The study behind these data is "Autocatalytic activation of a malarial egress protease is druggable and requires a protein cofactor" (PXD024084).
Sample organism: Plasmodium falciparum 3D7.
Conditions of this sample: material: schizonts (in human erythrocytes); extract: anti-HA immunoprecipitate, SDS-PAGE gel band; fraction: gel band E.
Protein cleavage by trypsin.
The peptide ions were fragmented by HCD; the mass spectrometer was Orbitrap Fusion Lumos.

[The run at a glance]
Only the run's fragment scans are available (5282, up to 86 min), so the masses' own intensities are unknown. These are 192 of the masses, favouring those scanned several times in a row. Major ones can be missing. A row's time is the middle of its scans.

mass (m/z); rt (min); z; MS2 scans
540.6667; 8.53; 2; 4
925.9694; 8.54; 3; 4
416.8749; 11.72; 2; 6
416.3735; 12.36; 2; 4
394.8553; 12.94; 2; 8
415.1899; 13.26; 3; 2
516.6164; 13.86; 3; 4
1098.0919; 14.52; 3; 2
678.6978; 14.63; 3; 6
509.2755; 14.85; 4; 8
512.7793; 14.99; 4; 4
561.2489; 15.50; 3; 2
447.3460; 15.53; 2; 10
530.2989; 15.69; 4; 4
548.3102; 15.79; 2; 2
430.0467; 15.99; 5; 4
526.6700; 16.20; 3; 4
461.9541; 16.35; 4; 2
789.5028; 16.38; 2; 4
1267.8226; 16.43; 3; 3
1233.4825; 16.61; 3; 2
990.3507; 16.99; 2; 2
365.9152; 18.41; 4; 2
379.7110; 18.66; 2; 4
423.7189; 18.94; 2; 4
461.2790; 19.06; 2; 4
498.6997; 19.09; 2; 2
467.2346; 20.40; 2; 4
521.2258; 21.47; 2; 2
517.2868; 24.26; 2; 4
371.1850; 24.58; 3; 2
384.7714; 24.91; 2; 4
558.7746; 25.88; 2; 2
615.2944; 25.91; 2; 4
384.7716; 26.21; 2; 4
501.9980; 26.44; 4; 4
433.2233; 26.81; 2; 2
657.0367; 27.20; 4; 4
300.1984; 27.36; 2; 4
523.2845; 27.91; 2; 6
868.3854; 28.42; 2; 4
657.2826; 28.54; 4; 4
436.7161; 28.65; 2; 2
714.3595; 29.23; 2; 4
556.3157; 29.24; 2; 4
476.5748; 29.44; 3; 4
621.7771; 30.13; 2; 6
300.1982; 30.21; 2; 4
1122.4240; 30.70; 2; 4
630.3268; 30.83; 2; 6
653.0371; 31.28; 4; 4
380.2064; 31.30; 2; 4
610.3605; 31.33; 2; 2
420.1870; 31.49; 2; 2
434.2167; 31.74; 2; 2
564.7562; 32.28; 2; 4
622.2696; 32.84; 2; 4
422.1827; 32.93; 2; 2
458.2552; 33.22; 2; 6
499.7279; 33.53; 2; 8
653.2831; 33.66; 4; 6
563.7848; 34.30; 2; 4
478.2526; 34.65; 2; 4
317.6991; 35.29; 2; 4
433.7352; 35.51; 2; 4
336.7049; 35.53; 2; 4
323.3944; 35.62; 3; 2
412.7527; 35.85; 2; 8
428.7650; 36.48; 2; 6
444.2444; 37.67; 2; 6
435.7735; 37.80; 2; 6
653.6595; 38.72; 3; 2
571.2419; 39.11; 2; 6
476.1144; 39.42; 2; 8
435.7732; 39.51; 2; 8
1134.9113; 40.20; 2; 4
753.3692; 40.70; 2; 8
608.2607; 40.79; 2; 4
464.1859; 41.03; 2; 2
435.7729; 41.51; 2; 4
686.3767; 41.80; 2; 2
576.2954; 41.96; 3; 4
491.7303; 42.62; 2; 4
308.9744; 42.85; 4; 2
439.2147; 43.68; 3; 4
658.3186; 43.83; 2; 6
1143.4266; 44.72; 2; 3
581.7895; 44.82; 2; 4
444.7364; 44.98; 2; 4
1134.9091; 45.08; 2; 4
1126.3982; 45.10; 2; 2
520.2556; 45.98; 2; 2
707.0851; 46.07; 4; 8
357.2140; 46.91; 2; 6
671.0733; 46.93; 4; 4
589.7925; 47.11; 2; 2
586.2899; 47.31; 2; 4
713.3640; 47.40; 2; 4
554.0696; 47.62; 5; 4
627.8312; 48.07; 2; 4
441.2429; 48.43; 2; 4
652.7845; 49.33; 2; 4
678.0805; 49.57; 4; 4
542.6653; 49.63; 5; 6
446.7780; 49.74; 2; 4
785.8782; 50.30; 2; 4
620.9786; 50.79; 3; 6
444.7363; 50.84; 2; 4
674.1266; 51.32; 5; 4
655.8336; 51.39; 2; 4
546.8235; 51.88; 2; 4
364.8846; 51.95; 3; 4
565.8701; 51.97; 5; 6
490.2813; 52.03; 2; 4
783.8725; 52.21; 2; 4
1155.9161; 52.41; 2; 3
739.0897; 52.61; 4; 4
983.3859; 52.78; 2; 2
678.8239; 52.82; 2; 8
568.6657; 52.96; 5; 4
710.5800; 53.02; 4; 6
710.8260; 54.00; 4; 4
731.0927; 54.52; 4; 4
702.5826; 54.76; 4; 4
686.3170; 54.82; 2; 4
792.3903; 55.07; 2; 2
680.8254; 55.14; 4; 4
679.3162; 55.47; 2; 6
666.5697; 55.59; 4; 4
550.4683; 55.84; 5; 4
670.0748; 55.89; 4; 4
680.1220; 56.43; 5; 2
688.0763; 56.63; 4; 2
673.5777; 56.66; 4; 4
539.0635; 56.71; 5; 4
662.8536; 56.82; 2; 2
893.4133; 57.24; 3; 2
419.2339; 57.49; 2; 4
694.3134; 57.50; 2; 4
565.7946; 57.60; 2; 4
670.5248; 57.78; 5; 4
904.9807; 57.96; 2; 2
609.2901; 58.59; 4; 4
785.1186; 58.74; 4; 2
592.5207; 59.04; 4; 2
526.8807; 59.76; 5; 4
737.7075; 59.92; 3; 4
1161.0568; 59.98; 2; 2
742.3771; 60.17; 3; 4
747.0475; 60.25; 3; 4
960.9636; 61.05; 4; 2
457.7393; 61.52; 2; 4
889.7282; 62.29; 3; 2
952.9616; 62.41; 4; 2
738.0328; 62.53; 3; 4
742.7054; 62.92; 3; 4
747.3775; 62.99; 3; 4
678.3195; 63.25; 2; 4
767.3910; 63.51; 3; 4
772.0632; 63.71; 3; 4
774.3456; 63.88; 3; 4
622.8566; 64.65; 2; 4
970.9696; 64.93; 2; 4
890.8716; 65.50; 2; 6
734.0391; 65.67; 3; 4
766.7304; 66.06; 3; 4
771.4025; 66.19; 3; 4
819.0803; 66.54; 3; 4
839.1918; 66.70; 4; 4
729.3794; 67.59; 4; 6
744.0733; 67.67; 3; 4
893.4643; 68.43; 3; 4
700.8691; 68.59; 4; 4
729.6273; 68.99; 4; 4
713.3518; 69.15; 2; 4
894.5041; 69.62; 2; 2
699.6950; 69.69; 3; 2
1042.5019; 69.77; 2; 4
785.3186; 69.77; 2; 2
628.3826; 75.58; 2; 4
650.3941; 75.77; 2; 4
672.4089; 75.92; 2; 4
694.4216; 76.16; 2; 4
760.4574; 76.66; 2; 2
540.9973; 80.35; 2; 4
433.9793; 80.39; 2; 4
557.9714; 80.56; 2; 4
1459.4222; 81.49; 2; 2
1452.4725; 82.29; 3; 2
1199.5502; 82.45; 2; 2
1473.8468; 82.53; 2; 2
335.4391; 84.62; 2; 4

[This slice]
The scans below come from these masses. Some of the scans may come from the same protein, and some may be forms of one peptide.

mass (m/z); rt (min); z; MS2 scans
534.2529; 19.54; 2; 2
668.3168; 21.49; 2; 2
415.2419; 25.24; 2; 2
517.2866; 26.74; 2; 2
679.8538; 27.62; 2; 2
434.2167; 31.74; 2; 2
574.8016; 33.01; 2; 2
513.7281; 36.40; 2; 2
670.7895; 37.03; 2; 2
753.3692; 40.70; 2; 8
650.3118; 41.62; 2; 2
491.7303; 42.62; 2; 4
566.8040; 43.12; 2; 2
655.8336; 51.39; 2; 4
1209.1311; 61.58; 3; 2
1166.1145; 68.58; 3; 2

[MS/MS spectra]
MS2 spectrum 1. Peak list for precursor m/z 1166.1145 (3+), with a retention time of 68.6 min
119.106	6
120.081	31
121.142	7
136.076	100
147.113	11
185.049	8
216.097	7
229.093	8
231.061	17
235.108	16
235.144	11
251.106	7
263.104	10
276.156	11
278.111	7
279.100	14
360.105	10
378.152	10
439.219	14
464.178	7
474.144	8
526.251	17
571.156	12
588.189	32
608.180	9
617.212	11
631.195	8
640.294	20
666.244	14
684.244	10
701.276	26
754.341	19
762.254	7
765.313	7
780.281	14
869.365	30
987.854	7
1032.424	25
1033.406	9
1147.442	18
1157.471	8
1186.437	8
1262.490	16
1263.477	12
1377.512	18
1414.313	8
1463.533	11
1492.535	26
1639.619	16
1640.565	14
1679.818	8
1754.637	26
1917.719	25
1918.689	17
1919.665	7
Matched peaks:
  147.113 y_1 +K
  276.156 y_2 +E
  439.219 y_3 +Y
  526.251 y_4 +S
  640.294 y_5 +N
  754.341 y_6 +N
  869.365 y_7 +D
  1032.424 y_8 +Y
  1147.442 y_9 +D
  1262.490 y_10 +D
  1377.512 y_11 +D
  1492.535 y_12 +D
  1639.619 y_13 +F
  1754.637 y_14 +D
  1917.719 y_15 +Y
  231.061 b_2 +DD
  360.105 b_3 +E
  474.144 b_4 +N
  588.189 b_5 +N
  701.276 b_6 +I
  571.156 b_5-NH3
  684.244 b_6-NH3
  216.097 int(TN)
  229.093 int(NN)
  235.108 int(DF-CO)
  263.104 int(DF)
  279.100 int(YD)
  120.081 F immonium
  136.076 Y immonium
Top candidate: DDENNINNGDTNYVYDFDDDDYDNNSYEK with an M+1 precursor
Certainty: 75%
Also possible: DDENNINN(deam)GDTNYVYDFDDDDYDNNSYEK (20%)
The 1 Da shift has two readings: isotope or deamidation.

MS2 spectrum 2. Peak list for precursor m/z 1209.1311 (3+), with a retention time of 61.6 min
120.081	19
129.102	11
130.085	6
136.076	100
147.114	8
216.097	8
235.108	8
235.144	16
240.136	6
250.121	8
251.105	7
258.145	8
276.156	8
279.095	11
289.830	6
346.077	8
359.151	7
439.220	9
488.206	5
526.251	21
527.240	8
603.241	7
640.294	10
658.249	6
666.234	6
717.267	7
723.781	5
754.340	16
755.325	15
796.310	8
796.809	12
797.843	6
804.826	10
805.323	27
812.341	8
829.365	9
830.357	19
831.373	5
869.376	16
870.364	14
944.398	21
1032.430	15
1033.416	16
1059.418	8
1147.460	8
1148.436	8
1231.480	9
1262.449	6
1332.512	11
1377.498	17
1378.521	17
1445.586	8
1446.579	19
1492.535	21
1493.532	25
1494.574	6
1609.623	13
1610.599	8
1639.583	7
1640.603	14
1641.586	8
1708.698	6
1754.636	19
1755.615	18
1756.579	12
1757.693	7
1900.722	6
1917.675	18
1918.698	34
Matched peaks:
  147.114 y_1 +K
  276.156 y_2 +E
  439.220 y_3 +Y
  526.251 y_4 +S
  640.294 y_5 +N
  754.340 y_6 +N
  869.376 y_7 +D
  1032.430 y_8 +Y
  1147.460 y_9 +D
  1377.498 y_11 +DD
  1492.535 y_12 +D
  1639.583 y_13 +F
  1754.636 y_14 +D
  1917.675 y_15 +Y
  359.151 b_3 +KDD
  488.206 b_4 +E
  717.267 b_6 +NN(deam)
  830.357 b_7 +I
  944.398 b_8 +N
  1059.418 b_9 +N(deam)
  1231.480 b_11 +GD
  1332.512 b_12 +T
  1446.579 b_13 +N
  723.781 b_13^2
  1609.623 b_14 +Y
  805.323 b_14^2
  1708.698 b_15 +V
  1493.532 b_25^2
  129.102 y_1-H2O
  130.085 y_1-NH3
  258.145 y_2-H2O
  812.341 b_7-H2O
  658.249 b_12-NH3^2
  796.310 b_14-H2O^2
  796.809 b_14-NH3^2
  216.097 int(TN)
  251.105 int(SY)
  120.081 F immonium
  136.076 Y immonium
Top candidate: KDDENN(deam)INN(deam)GDTNYVYDFDDDDYDNNSYEK
Certainty: 60%
Also possible: KDDEN(deam)NINN(deam)GDTNYVYDFDDDDYDNNSYEK (35%)
These differ only in where the modification sits.

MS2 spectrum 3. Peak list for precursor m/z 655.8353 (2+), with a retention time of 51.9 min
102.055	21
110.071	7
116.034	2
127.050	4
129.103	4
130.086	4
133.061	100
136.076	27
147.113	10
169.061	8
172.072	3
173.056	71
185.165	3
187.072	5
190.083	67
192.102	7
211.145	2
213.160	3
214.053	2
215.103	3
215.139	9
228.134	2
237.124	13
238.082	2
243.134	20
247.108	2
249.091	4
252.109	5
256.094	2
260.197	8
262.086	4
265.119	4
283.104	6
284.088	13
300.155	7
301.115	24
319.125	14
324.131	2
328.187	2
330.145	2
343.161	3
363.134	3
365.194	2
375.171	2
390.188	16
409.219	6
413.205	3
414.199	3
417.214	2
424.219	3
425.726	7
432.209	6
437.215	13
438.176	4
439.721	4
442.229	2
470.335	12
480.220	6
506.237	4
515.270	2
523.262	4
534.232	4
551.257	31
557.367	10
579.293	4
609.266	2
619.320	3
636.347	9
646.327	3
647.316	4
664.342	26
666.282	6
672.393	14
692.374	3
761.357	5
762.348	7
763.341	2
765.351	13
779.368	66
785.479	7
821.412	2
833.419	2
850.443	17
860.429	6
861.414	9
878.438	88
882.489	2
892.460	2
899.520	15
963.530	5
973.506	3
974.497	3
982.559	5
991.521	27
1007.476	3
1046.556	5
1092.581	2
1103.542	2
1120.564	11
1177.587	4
Matched peaks:
  147.113 y_1 +K
  260.197 y_2 +L
  470.335 y_4 +PL
  557.367 y_5 +S
  672.393 y_6 +D
  785.479 y_7 +L
  899.520 y_8 +N
  1046.556 y_9 +M(ox)
  265.119 b_2 +YT
  129.103 y_1-H2O
  130.086 y_1-NH3
  328.187 y_6-NH3^2
  882.489 y_8-NH3
  982.559 y_9-CH4SO
  515.270 y_9-NH3^2
  247.108 b_2-H2O
  237.124 a_2
  136.076 Y immonium
Top candidate: YTM(ox)NLDSPLLK
Certainty: 90%

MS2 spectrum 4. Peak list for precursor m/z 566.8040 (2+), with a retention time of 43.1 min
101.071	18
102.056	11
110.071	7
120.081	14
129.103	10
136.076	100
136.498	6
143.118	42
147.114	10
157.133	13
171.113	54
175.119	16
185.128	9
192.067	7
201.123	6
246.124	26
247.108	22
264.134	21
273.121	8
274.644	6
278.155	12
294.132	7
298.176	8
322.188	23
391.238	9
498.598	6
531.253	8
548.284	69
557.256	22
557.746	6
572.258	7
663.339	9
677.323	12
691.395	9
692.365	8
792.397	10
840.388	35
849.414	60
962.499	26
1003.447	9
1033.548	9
Matched peaks:
  147.114 y_1 +K
  278.155 y_2 +M
  391.238 y_3 +L
  663.339 y_6 +SNA
  792.397 y_7 +E
  849.414 y_8 +G
  962.499 y_9 +L
  1033.548 y_10 +A
  171.113 b_2 +VA
  129.103 y_1-H2O
  143.118 a_2
  273.121 int(SNA)
  102.056 E immonium
Top candidate: VALGESNALMK
Certainty: 99%

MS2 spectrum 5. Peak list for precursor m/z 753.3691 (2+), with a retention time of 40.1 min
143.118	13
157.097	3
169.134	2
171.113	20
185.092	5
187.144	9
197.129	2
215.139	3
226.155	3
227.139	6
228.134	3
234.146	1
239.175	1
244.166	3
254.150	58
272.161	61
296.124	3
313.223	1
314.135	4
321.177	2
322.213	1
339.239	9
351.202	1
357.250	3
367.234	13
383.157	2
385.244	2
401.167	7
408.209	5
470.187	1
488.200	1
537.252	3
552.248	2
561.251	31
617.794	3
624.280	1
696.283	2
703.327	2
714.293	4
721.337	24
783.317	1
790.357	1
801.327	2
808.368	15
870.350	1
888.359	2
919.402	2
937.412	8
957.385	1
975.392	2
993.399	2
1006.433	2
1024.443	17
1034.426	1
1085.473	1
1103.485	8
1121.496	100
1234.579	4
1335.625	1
Matched peaks:
  234.146 y_2 +SK
  321.177 y_3 +S
  408.209 y_4 +S
  537.252 y_5 +E
  624.280 y_6 +S
  721.337 y_7 +P
  808.368 y_8 +S
  937.412 y_9 +E
  1024.443 y_10 +S
  1121.496 y_11 +P
  561.251 y_11^2
  1234.579 y_12 +L
  617.794 y_12^2
  1335.625 y_13 +T
  171.113 b_2 +GL
  272.161 b_3 +T
  385.244 b_4 +L
  703.327 y_7-H2O
  790.357 y_8-H2O
  919.402 y_9-H2O
  1006.433 y_10-H2O
  1103.485 y_11-H2O
  552.248 y_11-H2O^2
  254.150 b_3-H2O
  367.234 b_4-H2O
  143.118 a_2
  244.166 a_3
  357.250 a_4
  157.097 int(PS-CO)
  185.092 int(PS)
  187.144 int(LT-CO)
  197.129 int(LT-H2O)
  215.139 int(LT)
  296.124 int(PSE-H2O)
  314.135 int(PSE)
  401.167 int(PSES)
  488.200 int(PSESS)
Top candidate: GLTLPSESPSESSSK
Certainty: 99%

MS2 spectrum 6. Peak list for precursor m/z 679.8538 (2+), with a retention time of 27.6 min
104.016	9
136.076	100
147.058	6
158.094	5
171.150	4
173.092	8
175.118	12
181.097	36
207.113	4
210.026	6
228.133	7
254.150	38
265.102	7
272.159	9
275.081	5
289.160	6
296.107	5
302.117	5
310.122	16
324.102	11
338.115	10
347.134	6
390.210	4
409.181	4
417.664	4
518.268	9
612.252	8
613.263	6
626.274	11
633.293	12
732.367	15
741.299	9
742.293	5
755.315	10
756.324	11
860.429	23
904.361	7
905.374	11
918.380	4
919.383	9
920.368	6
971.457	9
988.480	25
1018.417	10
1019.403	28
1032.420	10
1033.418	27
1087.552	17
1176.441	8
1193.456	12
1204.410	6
Matched peaks:
  175.118 y_1 +R
  289.160 y_2 +N
  390.210 y_3 +T
  518.268 y_4 +Q
  633.293 y_5 +D
  732.367 y_6 +V
  860.429 y_7 +Q
  988.480 y_8 +Q
  1087.552 y_9 +V
  173.092 b_2 +AT
  272.159 b_3 +V
  158.094 y_1-NH3
  971.457 y_8-NH3
  254.150 b_3-H2O
Top candidate: ATVVQQVDQTNR
Certainty: 99%

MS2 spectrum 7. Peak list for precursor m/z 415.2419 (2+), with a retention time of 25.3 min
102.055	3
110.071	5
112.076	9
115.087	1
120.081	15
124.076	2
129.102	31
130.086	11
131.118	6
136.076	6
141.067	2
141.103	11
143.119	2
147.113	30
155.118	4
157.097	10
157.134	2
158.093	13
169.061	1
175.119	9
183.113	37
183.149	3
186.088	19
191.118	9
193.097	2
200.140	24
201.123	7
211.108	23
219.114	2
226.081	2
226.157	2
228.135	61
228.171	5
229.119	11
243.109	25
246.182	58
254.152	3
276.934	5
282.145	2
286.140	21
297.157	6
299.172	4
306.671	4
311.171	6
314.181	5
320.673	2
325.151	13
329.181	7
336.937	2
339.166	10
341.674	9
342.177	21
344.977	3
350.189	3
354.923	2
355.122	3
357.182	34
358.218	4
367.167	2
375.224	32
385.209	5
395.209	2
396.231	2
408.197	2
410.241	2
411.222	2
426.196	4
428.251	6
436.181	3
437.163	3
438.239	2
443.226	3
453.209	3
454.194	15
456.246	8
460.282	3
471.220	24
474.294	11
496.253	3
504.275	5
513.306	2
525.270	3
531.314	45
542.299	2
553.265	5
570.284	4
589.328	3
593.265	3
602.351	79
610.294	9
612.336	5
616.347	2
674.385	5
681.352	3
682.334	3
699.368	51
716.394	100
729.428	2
Matched peaks:
  147.113 y_1 +K
  246.182 y_2 +V
  375.224 y_3 +E
  602.351 y_5 +NI
  716.394 y_6 +N
  228.135 b_2 +IN
  342.177 b_3 +N
  129.102 y_1-H2O
  130.086 y_1-NH3
  228.171 y_2-H2O
  699.368 y_6-NH3
  350.189 y_6-NH3^2
  211.108 b_2-NH3
  325.151 b_3-NH3
  438.239 b_4-NH3
  200.140 a_2
  314.181 a_3
  201.123 int(EV-CO)
  229.119 int(EV)
  456.246 int(NIEV)
  471.220 int(NNIE)
  102.055 E immonium
Top candidate: INNIEVK
Certainty: 99%

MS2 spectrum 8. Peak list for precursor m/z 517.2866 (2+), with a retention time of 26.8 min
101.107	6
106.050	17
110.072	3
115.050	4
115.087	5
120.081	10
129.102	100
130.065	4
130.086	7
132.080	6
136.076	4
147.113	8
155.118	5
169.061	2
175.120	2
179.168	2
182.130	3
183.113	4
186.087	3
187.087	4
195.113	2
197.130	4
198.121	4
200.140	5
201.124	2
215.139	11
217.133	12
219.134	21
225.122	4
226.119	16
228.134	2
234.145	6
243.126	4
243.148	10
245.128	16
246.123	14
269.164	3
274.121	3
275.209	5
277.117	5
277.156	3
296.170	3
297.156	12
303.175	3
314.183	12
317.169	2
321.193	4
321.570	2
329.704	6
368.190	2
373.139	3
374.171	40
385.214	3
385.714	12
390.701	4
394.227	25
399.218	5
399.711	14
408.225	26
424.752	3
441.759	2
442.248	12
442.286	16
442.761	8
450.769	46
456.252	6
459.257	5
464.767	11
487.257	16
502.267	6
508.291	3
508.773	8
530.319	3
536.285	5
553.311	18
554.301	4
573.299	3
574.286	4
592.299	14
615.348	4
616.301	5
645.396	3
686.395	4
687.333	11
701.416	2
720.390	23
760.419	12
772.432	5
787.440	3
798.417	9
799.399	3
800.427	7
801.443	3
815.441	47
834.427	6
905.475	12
Matched peaks:
  106.050 y_1 +S
  219.134 y_2 +I
  592.299 y_5 +PFE
  720.390 y_6 +K
  834.427 y_7 +N
  905.475 y_8 +A
  200.140 b_2 +KA
  314.183 b_3 +N
  686.395 b_6 +KPF
  815.441 b_7 +E
  408.225 b_7^2
  464.767 b_8^2 +I
  201.124 y_2-H2O
  574.286 y_5-H2O
  182.130 b_2-H2O
  183.113 b_2-NH3
  296.170 b_3-H2O
  297.156 b_3-NH3
  798.417 b_7-NH3
  399.218 b_7-H2O^2
  399.711 b_7-NH3^2
  456.252 b_8-NH3^2
  101.107 a_1
  508.773 precursor-NH3^2
  374.171 int(PFE)
  487.257 int(PFEI)
  502.267 int(KPFE)
  120.081 F immonium
Top candidate: KANKPFEIS
Certainty: 99%

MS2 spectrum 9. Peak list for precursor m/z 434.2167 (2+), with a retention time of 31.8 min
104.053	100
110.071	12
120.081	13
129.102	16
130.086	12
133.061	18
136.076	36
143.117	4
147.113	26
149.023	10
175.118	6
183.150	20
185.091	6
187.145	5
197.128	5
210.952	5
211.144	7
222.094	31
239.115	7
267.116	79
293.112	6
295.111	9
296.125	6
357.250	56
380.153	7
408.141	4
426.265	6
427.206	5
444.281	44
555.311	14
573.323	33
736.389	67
Matched peaks:
  147.113 y_1 +K
  357.250 y_3 +PI
  444.281 y_4 +S
  573.323 y_5 +E
  736.389 y_6 +Y
  295.111 b_2 +MY
  129.102 y_1-H2O
  130.086 y_1-NH3
  555.311 y_5-H2O
  267.116 a_2
  183.150 int(PI-CO)
  185.091 int(SP)
  211.144 int(PI)
  293.112 int(YE)
  104.053 M immonium
  136.076 Y immonium
Top candidate: MYESPIK
Certainty: 99%

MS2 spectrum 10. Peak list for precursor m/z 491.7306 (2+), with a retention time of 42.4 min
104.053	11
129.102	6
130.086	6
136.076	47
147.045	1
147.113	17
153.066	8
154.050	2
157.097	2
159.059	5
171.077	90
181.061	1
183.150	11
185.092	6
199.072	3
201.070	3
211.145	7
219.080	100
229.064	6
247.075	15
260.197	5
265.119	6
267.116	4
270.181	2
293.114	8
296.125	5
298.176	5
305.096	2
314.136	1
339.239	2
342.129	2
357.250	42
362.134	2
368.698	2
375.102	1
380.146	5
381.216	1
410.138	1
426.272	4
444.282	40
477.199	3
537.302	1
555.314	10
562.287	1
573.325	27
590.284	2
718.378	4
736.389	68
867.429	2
Relative to scan 9, the neutral mass is about 115.03 Da heavier. Shared peaks include that scan's y_1, y_3, y_4, y_5 and y_6. Shifted by that mass: scan 9's b_2 to 410.138 (b_3 here).
Matched peaks:
  147.113 y_1 +K
  260.197 y_2 +I
  357.250 y_3 +P
  444.282 y_4 +S
  573.325 y_5 +E
  736.389 y_6 +Y
  368.698 y_6^2
  867.429 y_7 +M
  247.075 b_2 +DM
  410.138 b_3 +Y
  129.102 y_1-H2O
  130.086 y_1-NH3
  339.239 y_3-H2O
  426.272 y_4-H2O
  555.314 y_5-H2O
  718.378 y_6-H2O
  229.064 b_2-H2O
  219.080 a_2
  157.097 int(SP-CO)
  183.150 int(PI-CO)
  185.092 int(SP)
  211.145 int(PI)
  265.119 int(YE-CO)
  293.114 int(YE)
  296.125 int(ESP-H2O)
  298.176 int(SPI)
  314.136 int(ESP)
  362.134 int(YES-H2O)
  380.146 int(YES)
  477.199 int(YESP)
  104.053 M immonium
  136.076 Y immonium
Top candidate: DMYESPIK
Certainty: 99%

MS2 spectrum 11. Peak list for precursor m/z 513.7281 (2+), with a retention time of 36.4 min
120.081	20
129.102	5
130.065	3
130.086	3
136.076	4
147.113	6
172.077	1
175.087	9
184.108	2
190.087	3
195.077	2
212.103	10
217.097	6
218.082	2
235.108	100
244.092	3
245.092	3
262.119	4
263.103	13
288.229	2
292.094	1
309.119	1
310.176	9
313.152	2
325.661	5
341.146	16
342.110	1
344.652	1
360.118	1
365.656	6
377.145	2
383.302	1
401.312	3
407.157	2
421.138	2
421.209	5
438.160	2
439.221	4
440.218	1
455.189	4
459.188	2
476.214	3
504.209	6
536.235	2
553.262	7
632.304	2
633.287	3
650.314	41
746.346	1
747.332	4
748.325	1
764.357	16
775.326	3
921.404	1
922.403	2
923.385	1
Matched peaks:
  147.113 y_1 +K
  310.176 y_2 +Y
  439.221 y_3 +E
  553.262 y_4 +N
  650.314 y_5 +P
  325.661 y_5^2
  764.357 y_6 +N
  263.103 b_2 +DF
  377.145 b_3 +N
  129.102 y_1-H2O
  130.086 y_1-NH3
  421.209 y_3-H2O
  536.235 y_4-NH3
  632.304 y_5-H2O
  633.287 y_5-NH3
  746.346 y_6-H2O
  747.332 y_6-NH3
  245.092 b_2-H2O
  360.118 b_3-NH3
  235.108 a_2
  184.108 int(NP-CO)
  212.103 int(NP)
  244.092 int(NE)
  262.119 int(FN)
  341.146 int(PNE)
  407.157 int(NEY)
  455.189 int(NPNE)
  504.209 int(PNEY)
  120.081 F immonium
  136.076 Y immonium
Top candidate: DFNPNEYK
Certainty: 99%

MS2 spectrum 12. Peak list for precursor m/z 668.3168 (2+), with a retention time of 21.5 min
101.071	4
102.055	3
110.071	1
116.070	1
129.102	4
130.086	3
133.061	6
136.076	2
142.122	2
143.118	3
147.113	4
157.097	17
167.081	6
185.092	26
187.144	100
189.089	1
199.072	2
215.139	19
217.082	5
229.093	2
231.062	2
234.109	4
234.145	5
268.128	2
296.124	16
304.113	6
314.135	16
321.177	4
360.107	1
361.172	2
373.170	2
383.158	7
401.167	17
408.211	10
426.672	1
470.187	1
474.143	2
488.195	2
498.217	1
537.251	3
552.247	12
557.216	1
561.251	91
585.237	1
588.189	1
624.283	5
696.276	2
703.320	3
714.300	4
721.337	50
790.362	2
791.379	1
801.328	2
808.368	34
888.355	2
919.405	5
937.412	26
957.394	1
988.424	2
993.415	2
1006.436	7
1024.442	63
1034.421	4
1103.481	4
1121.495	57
Compared with scan 5, the neutral mass is about 170.10 Da lighter. Recurring here: that scan's y_5, y_6, y_7, y_8, y_9, y_10, y_11 and y_11^2. Moved by the same mass: scan 5's b_4 to 215.139 (b_2 here).
Matched peaks:
  147.113 y_1 +K
  234.145 y_2 +S
  321.177 y_3 +S
  408.211 y_4 +S
  537.251 y_5 +E
  624.283 y_6 +S
  721.337 y_7 +P
  361.172 y_7^2
  808.368 y_8 +S
  937.412 y_9 +E
  1024.442 y_10 +S
  1121.495 y_11 +P
  561.251 y_11^2
  215.139 b_2 +TL
  129.102 y_1-H2O
  130.086 y_1-NH3
  703.320 y_7-H2O
  790.362 y_8-H2O
  919.405 y_9-H2O
  1006.436 y_10-H2O
  1103.481 y_11-H2O
  552.247 y_11-H2O^2
  187.144 a_2
  157.097 int(PS-CO)
  167.081 int(PS-H2O)
  185.092 int(PS)
  189.089 int(SE-CO)
  199.072 int(SE-H2O)
  217.082 int(SE)
  296.124 int(PSE-H2O)
  304.113 int(SES)
  314.135 int(PSE)
  401.167 int(PSES)
  488.195 int(PSESS)
  498.217 int(PSESP)
  102.055 E immonium
Top candidate: TLPSESPSESSSK
Certainty: 99%

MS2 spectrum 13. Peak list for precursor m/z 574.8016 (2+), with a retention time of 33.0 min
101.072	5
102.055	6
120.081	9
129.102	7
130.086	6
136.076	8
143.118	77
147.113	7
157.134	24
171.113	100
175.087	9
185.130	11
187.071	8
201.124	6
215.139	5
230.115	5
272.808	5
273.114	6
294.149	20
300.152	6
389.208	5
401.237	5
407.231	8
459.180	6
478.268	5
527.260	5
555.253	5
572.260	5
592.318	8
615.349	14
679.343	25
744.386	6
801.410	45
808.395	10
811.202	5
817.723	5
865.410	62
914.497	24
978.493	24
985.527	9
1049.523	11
Against scan 4, this peptide measures about 16.00 Da heavier. The peaks in common include that scan's b_2 and y_1. Moved by the same mass: scan 4's y_2 to 294.149, y_3 to 407.231, y_6 to 679.343, y_7 to 808.395, y_8 to 865.410.
Matched peaks:
  147.113 y_1 +K
  294.149 y_2 +M(ox)
  407.231 y_3 +L
  478.268 y_4 +A
  592.318 y_5 +N
  679.343 y_6 +S
  808.395 y_7 +E
  865.410 y_8 +G
  978.493 y_9 +L
  1049.523 y_10 +A
  171.113 b_2 +VA
  129.102 y_1-H2O
  130.086 y_1-NH3
  615.349 y_6-CH4SO
  744.386 y_7-CH4SO
  801.410 y_8-CH4SO
  914.497 y_9-CH4SO
  985.527 y_10-CH4SO
  143.118 a_2
  157.134 int(AL-CO)
  185.130 int(AL)
  187.071 int(GE)
  102.055 E immonium
Top candidate: VALGESNALM(ox)K
Certainty: 99%

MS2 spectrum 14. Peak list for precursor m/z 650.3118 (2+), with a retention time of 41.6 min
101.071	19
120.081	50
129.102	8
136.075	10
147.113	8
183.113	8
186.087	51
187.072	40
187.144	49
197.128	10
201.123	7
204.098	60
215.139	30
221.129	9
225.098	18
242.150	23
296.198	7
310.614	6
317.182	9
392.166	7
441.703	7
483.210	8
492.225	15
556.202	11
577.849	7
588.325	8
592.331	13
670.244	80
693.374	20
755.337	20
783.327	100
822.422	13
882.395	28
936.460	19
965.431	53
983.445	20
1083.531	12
Matched peaks:
  204.098 y_2 +QG
  317.182 y_3 +L
  225.098 b_2 +SH
  556.202 b_5 +SDE
  670.244 b_6 +N
  783.327 b_7 +I
  392.166 b_7^2
  882.395 b_8 +V
  441.703 b_8^2
  983.445 b_9 +T
  492.225 b_9^2
  186.087 y_2-H2O
  187.072 y_2-NH3
  965.431 b_9-H2O
  755.337 a_7
  183.113 int(VT-H2O)
  187.144 int(TL-CO)
  197.128 int(TL-H2O)
  201.123 int(VT)
  215.139 int(TL)
  242.150 int(LQ)
  101.071 Q immonium
Top candidate: SHSDENIVTLQG
Certainty: 99%

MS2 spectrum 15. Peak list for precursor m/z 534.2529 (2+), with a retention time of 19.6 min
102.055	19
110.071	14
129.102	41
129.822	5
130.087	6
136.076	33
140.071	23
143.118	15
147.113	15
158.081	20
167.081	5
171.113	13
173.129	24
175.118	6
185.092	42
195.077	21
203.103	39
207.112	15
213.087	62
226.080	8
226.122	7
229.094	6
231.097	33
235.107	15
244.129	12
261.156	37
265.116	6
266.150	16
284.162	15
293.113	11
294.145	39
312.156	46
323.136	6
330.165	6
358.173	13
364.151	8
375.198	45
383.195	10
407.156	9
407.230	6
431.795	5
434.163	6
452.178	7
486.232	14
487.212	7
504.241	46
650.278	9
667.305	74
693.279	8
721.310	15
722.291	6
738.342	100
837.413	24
Matched peaks:
  147.113 y_1 +K
  261.156 y_2 +N
  375.198 y_3 +N
  504.241 y_4 +E
  667.305 y_5 +Y
  738.342 y_6 +A
  837.413 y_7 +V
  231.097 b_2 +ET
  330.165 b_3 +V
  129.102 y_1-H2O
  130.087 y_1-NH3
  244.129 y_2-NH3
  358.173 y_3-NH3
  486.232 y_4-H2O
  487.212 y_4-NH3
  650.278 y_5-NH3
  721.310 y_6-NH3
  213.087 b_2-H2O
  312.156 b_3-H2O
  383.195 b_4-H2O
  102.055 a_1
  203.103 a_2
  143.118 int(VA-CO)
  171.113 int(VA)
  207.112 int(AY-CO)
  229.094 int(NN)
  235.107 int(AY)
  265.116 int(YE-CO)
  293.113 int(YE)
  364.151 int(AYE)
  407.156 int(YEN)
  136.076 Y immonium
Top candidate: ETVAYENNK
Certainty: 99%

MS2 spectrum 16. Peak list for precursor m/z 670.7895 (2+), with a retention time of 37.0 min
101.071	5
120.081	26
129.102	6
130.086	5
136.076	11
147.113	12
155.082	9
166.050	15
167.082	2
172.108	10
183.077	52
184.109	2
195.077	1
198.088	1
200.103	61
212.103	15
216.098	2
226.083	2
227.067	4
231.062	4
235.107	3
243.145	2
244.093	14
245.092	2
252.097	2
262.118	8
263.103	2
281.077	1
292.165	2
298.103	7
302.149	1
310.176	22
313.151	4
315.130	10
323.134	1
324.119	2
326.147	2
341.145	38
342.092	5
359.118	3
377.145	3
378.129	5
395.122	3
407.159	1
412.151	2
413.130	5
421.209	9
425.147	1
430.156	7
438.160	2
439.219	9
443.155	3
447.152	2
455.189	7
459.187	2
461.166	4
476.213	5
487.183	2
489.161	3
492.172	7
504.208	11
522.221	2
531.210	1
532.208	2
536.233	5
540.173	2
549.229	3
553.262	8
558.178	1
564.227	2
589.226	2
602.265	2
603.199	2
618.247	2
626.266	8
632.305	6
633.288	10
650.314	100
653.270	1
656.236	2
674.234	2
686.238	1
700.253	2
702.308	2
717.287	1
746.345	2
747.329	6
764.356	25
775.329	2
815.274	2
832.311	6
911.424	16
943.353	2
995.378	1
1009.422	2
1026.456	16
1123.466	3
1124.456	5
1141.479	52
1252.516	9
Against scan 11, this peptide measures about 314.12 Da heavier. Recurring here: that scan's y_1, y_2, y_3, y_4, y_5 and y_6.
Matched peaks:
  147.113 y_1 +K
  310.176 y_2 +Y
  439.219 y_3 +E
  553.262 y_4 +N
  650.314 y_5 +P
  764.356 y_6 +N
  911.424 y_7 +F
  1026.456 y_8 +D
  1141.479 y_9 +D
  200.103 b_2 +AQ
  315.130 b_3 +D
  430.156 b_4 +D
  129.102 y_1-H2O
  130.086 y_1-NH3
  292.165 y_2-H2O
  421.209 y_3-H2O
  536.233 y_4-NH3
  632.305 y_5-H2O
  633.288 y_5-NH3
  746.345 y_6-H2O
  747.329 y_6-NH3
  1009.422 y_8-NH3
  1123.466 y_9-H2O
  1124.456 y_9-NH3
  1252.516 y_10-NH3
  626.266 y_10-H2O^2
  183.077 b_2-NH3
  298.103 b_3-NH3
  412.151 b_4-H2O
  413.130 b_4-NH3
  172.108 a_2
  184.109 int(NP-CO)
  212.103 int(NP)
  216.098 int(QD-CO)
  231.062 int(DD)
  235.107 int(DF-CO)
  244.093 int(QD)
  262.118 int(FN)
  263.103 int(DF)
  323.134 int(PNE-H2O)
  326.147 int(NPN)
  341.145 int(PNE)
  359.118 int(QDD)
  377.145 int(DFN)
  378.129 int(DDF)
  407.159 int(NEY)
  455.189 int(NPNE)
  492.172 int(DDFN)
  504.208 int(PNEY)
  101.071 Q immonium
  120.081 F immonium
  136.076 Y immonium
Top candidate: AQDDFNPNEYK
Certainty: 99%

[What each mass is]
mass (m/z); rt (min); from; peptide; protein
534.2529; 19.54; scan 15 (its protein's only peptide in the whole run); ETVAYENNK; Ring-infected erythrocyte surface antigen (Q8IHN1) (rests on one peptide)
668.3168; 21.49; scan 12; TLPSESPSESSSK; SERA6
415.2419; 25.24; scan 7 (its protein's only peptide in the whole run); INNIEVK; Zinc finger protein, putative (Q8I2L0) (rests on one peptide)
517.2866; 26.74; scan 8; KANKPFEIS; SERA6
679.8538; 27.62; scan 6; ATVVQQVDQTNR; Duffy binding-like merozoite surface protein (Q8IJ52)
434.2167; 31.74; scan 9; MYESPIK; SERA6
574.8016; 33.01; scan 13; VALGESNALM(ox)K; Duffy binding-like merozoite surface protein (Q8IJ52)
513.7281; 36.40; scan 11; DFNPNEYK; SERA6
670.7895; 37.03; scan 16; AQDDFNPNEYK; SERA6
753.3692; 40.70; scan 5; GLTLPSESPSESSSK; SERA6
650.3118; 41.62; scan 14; SHSDENIVTLQG; SERA6
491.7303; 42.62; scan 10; DMYESPIK; SERA6
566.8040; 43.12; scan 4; VALGESNALMK; Duffy binding-like merozoite surface protein (Q8IJ52)
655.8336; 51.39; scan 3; YTM(ox)NLDSPLLK; EMP1-trafficking protein (Q8IK15)
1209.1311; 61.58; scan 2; KDDENN(deam)INN(deam)GDTNYVYDFDDDDYDNNSYEK (site uncertain); SERA6
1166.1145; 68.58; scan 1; DDENNINNGDTNYVYDFDDDDYDNNSYEK with an M+1 precursor (uncertain); SERA6

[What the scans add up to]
- Scans 1, 2, 5, 8, 9, 10, 11, 12, 14 and 16: 10 peptides of Serine-repeat antigen protein 6 (SERA6, Q9TY96). These scans cover residues 369-379, 394-402, 456-467, 488-502 and 549-586 of its 1031 residues.
- Scans 4, 6 and 13: 2 peptides of Duffy binding-like merozoite surface protein (PF3D7_1035700, Q8IJ52). These scans cover residues 220-230 and 495-506 of its 697 residues.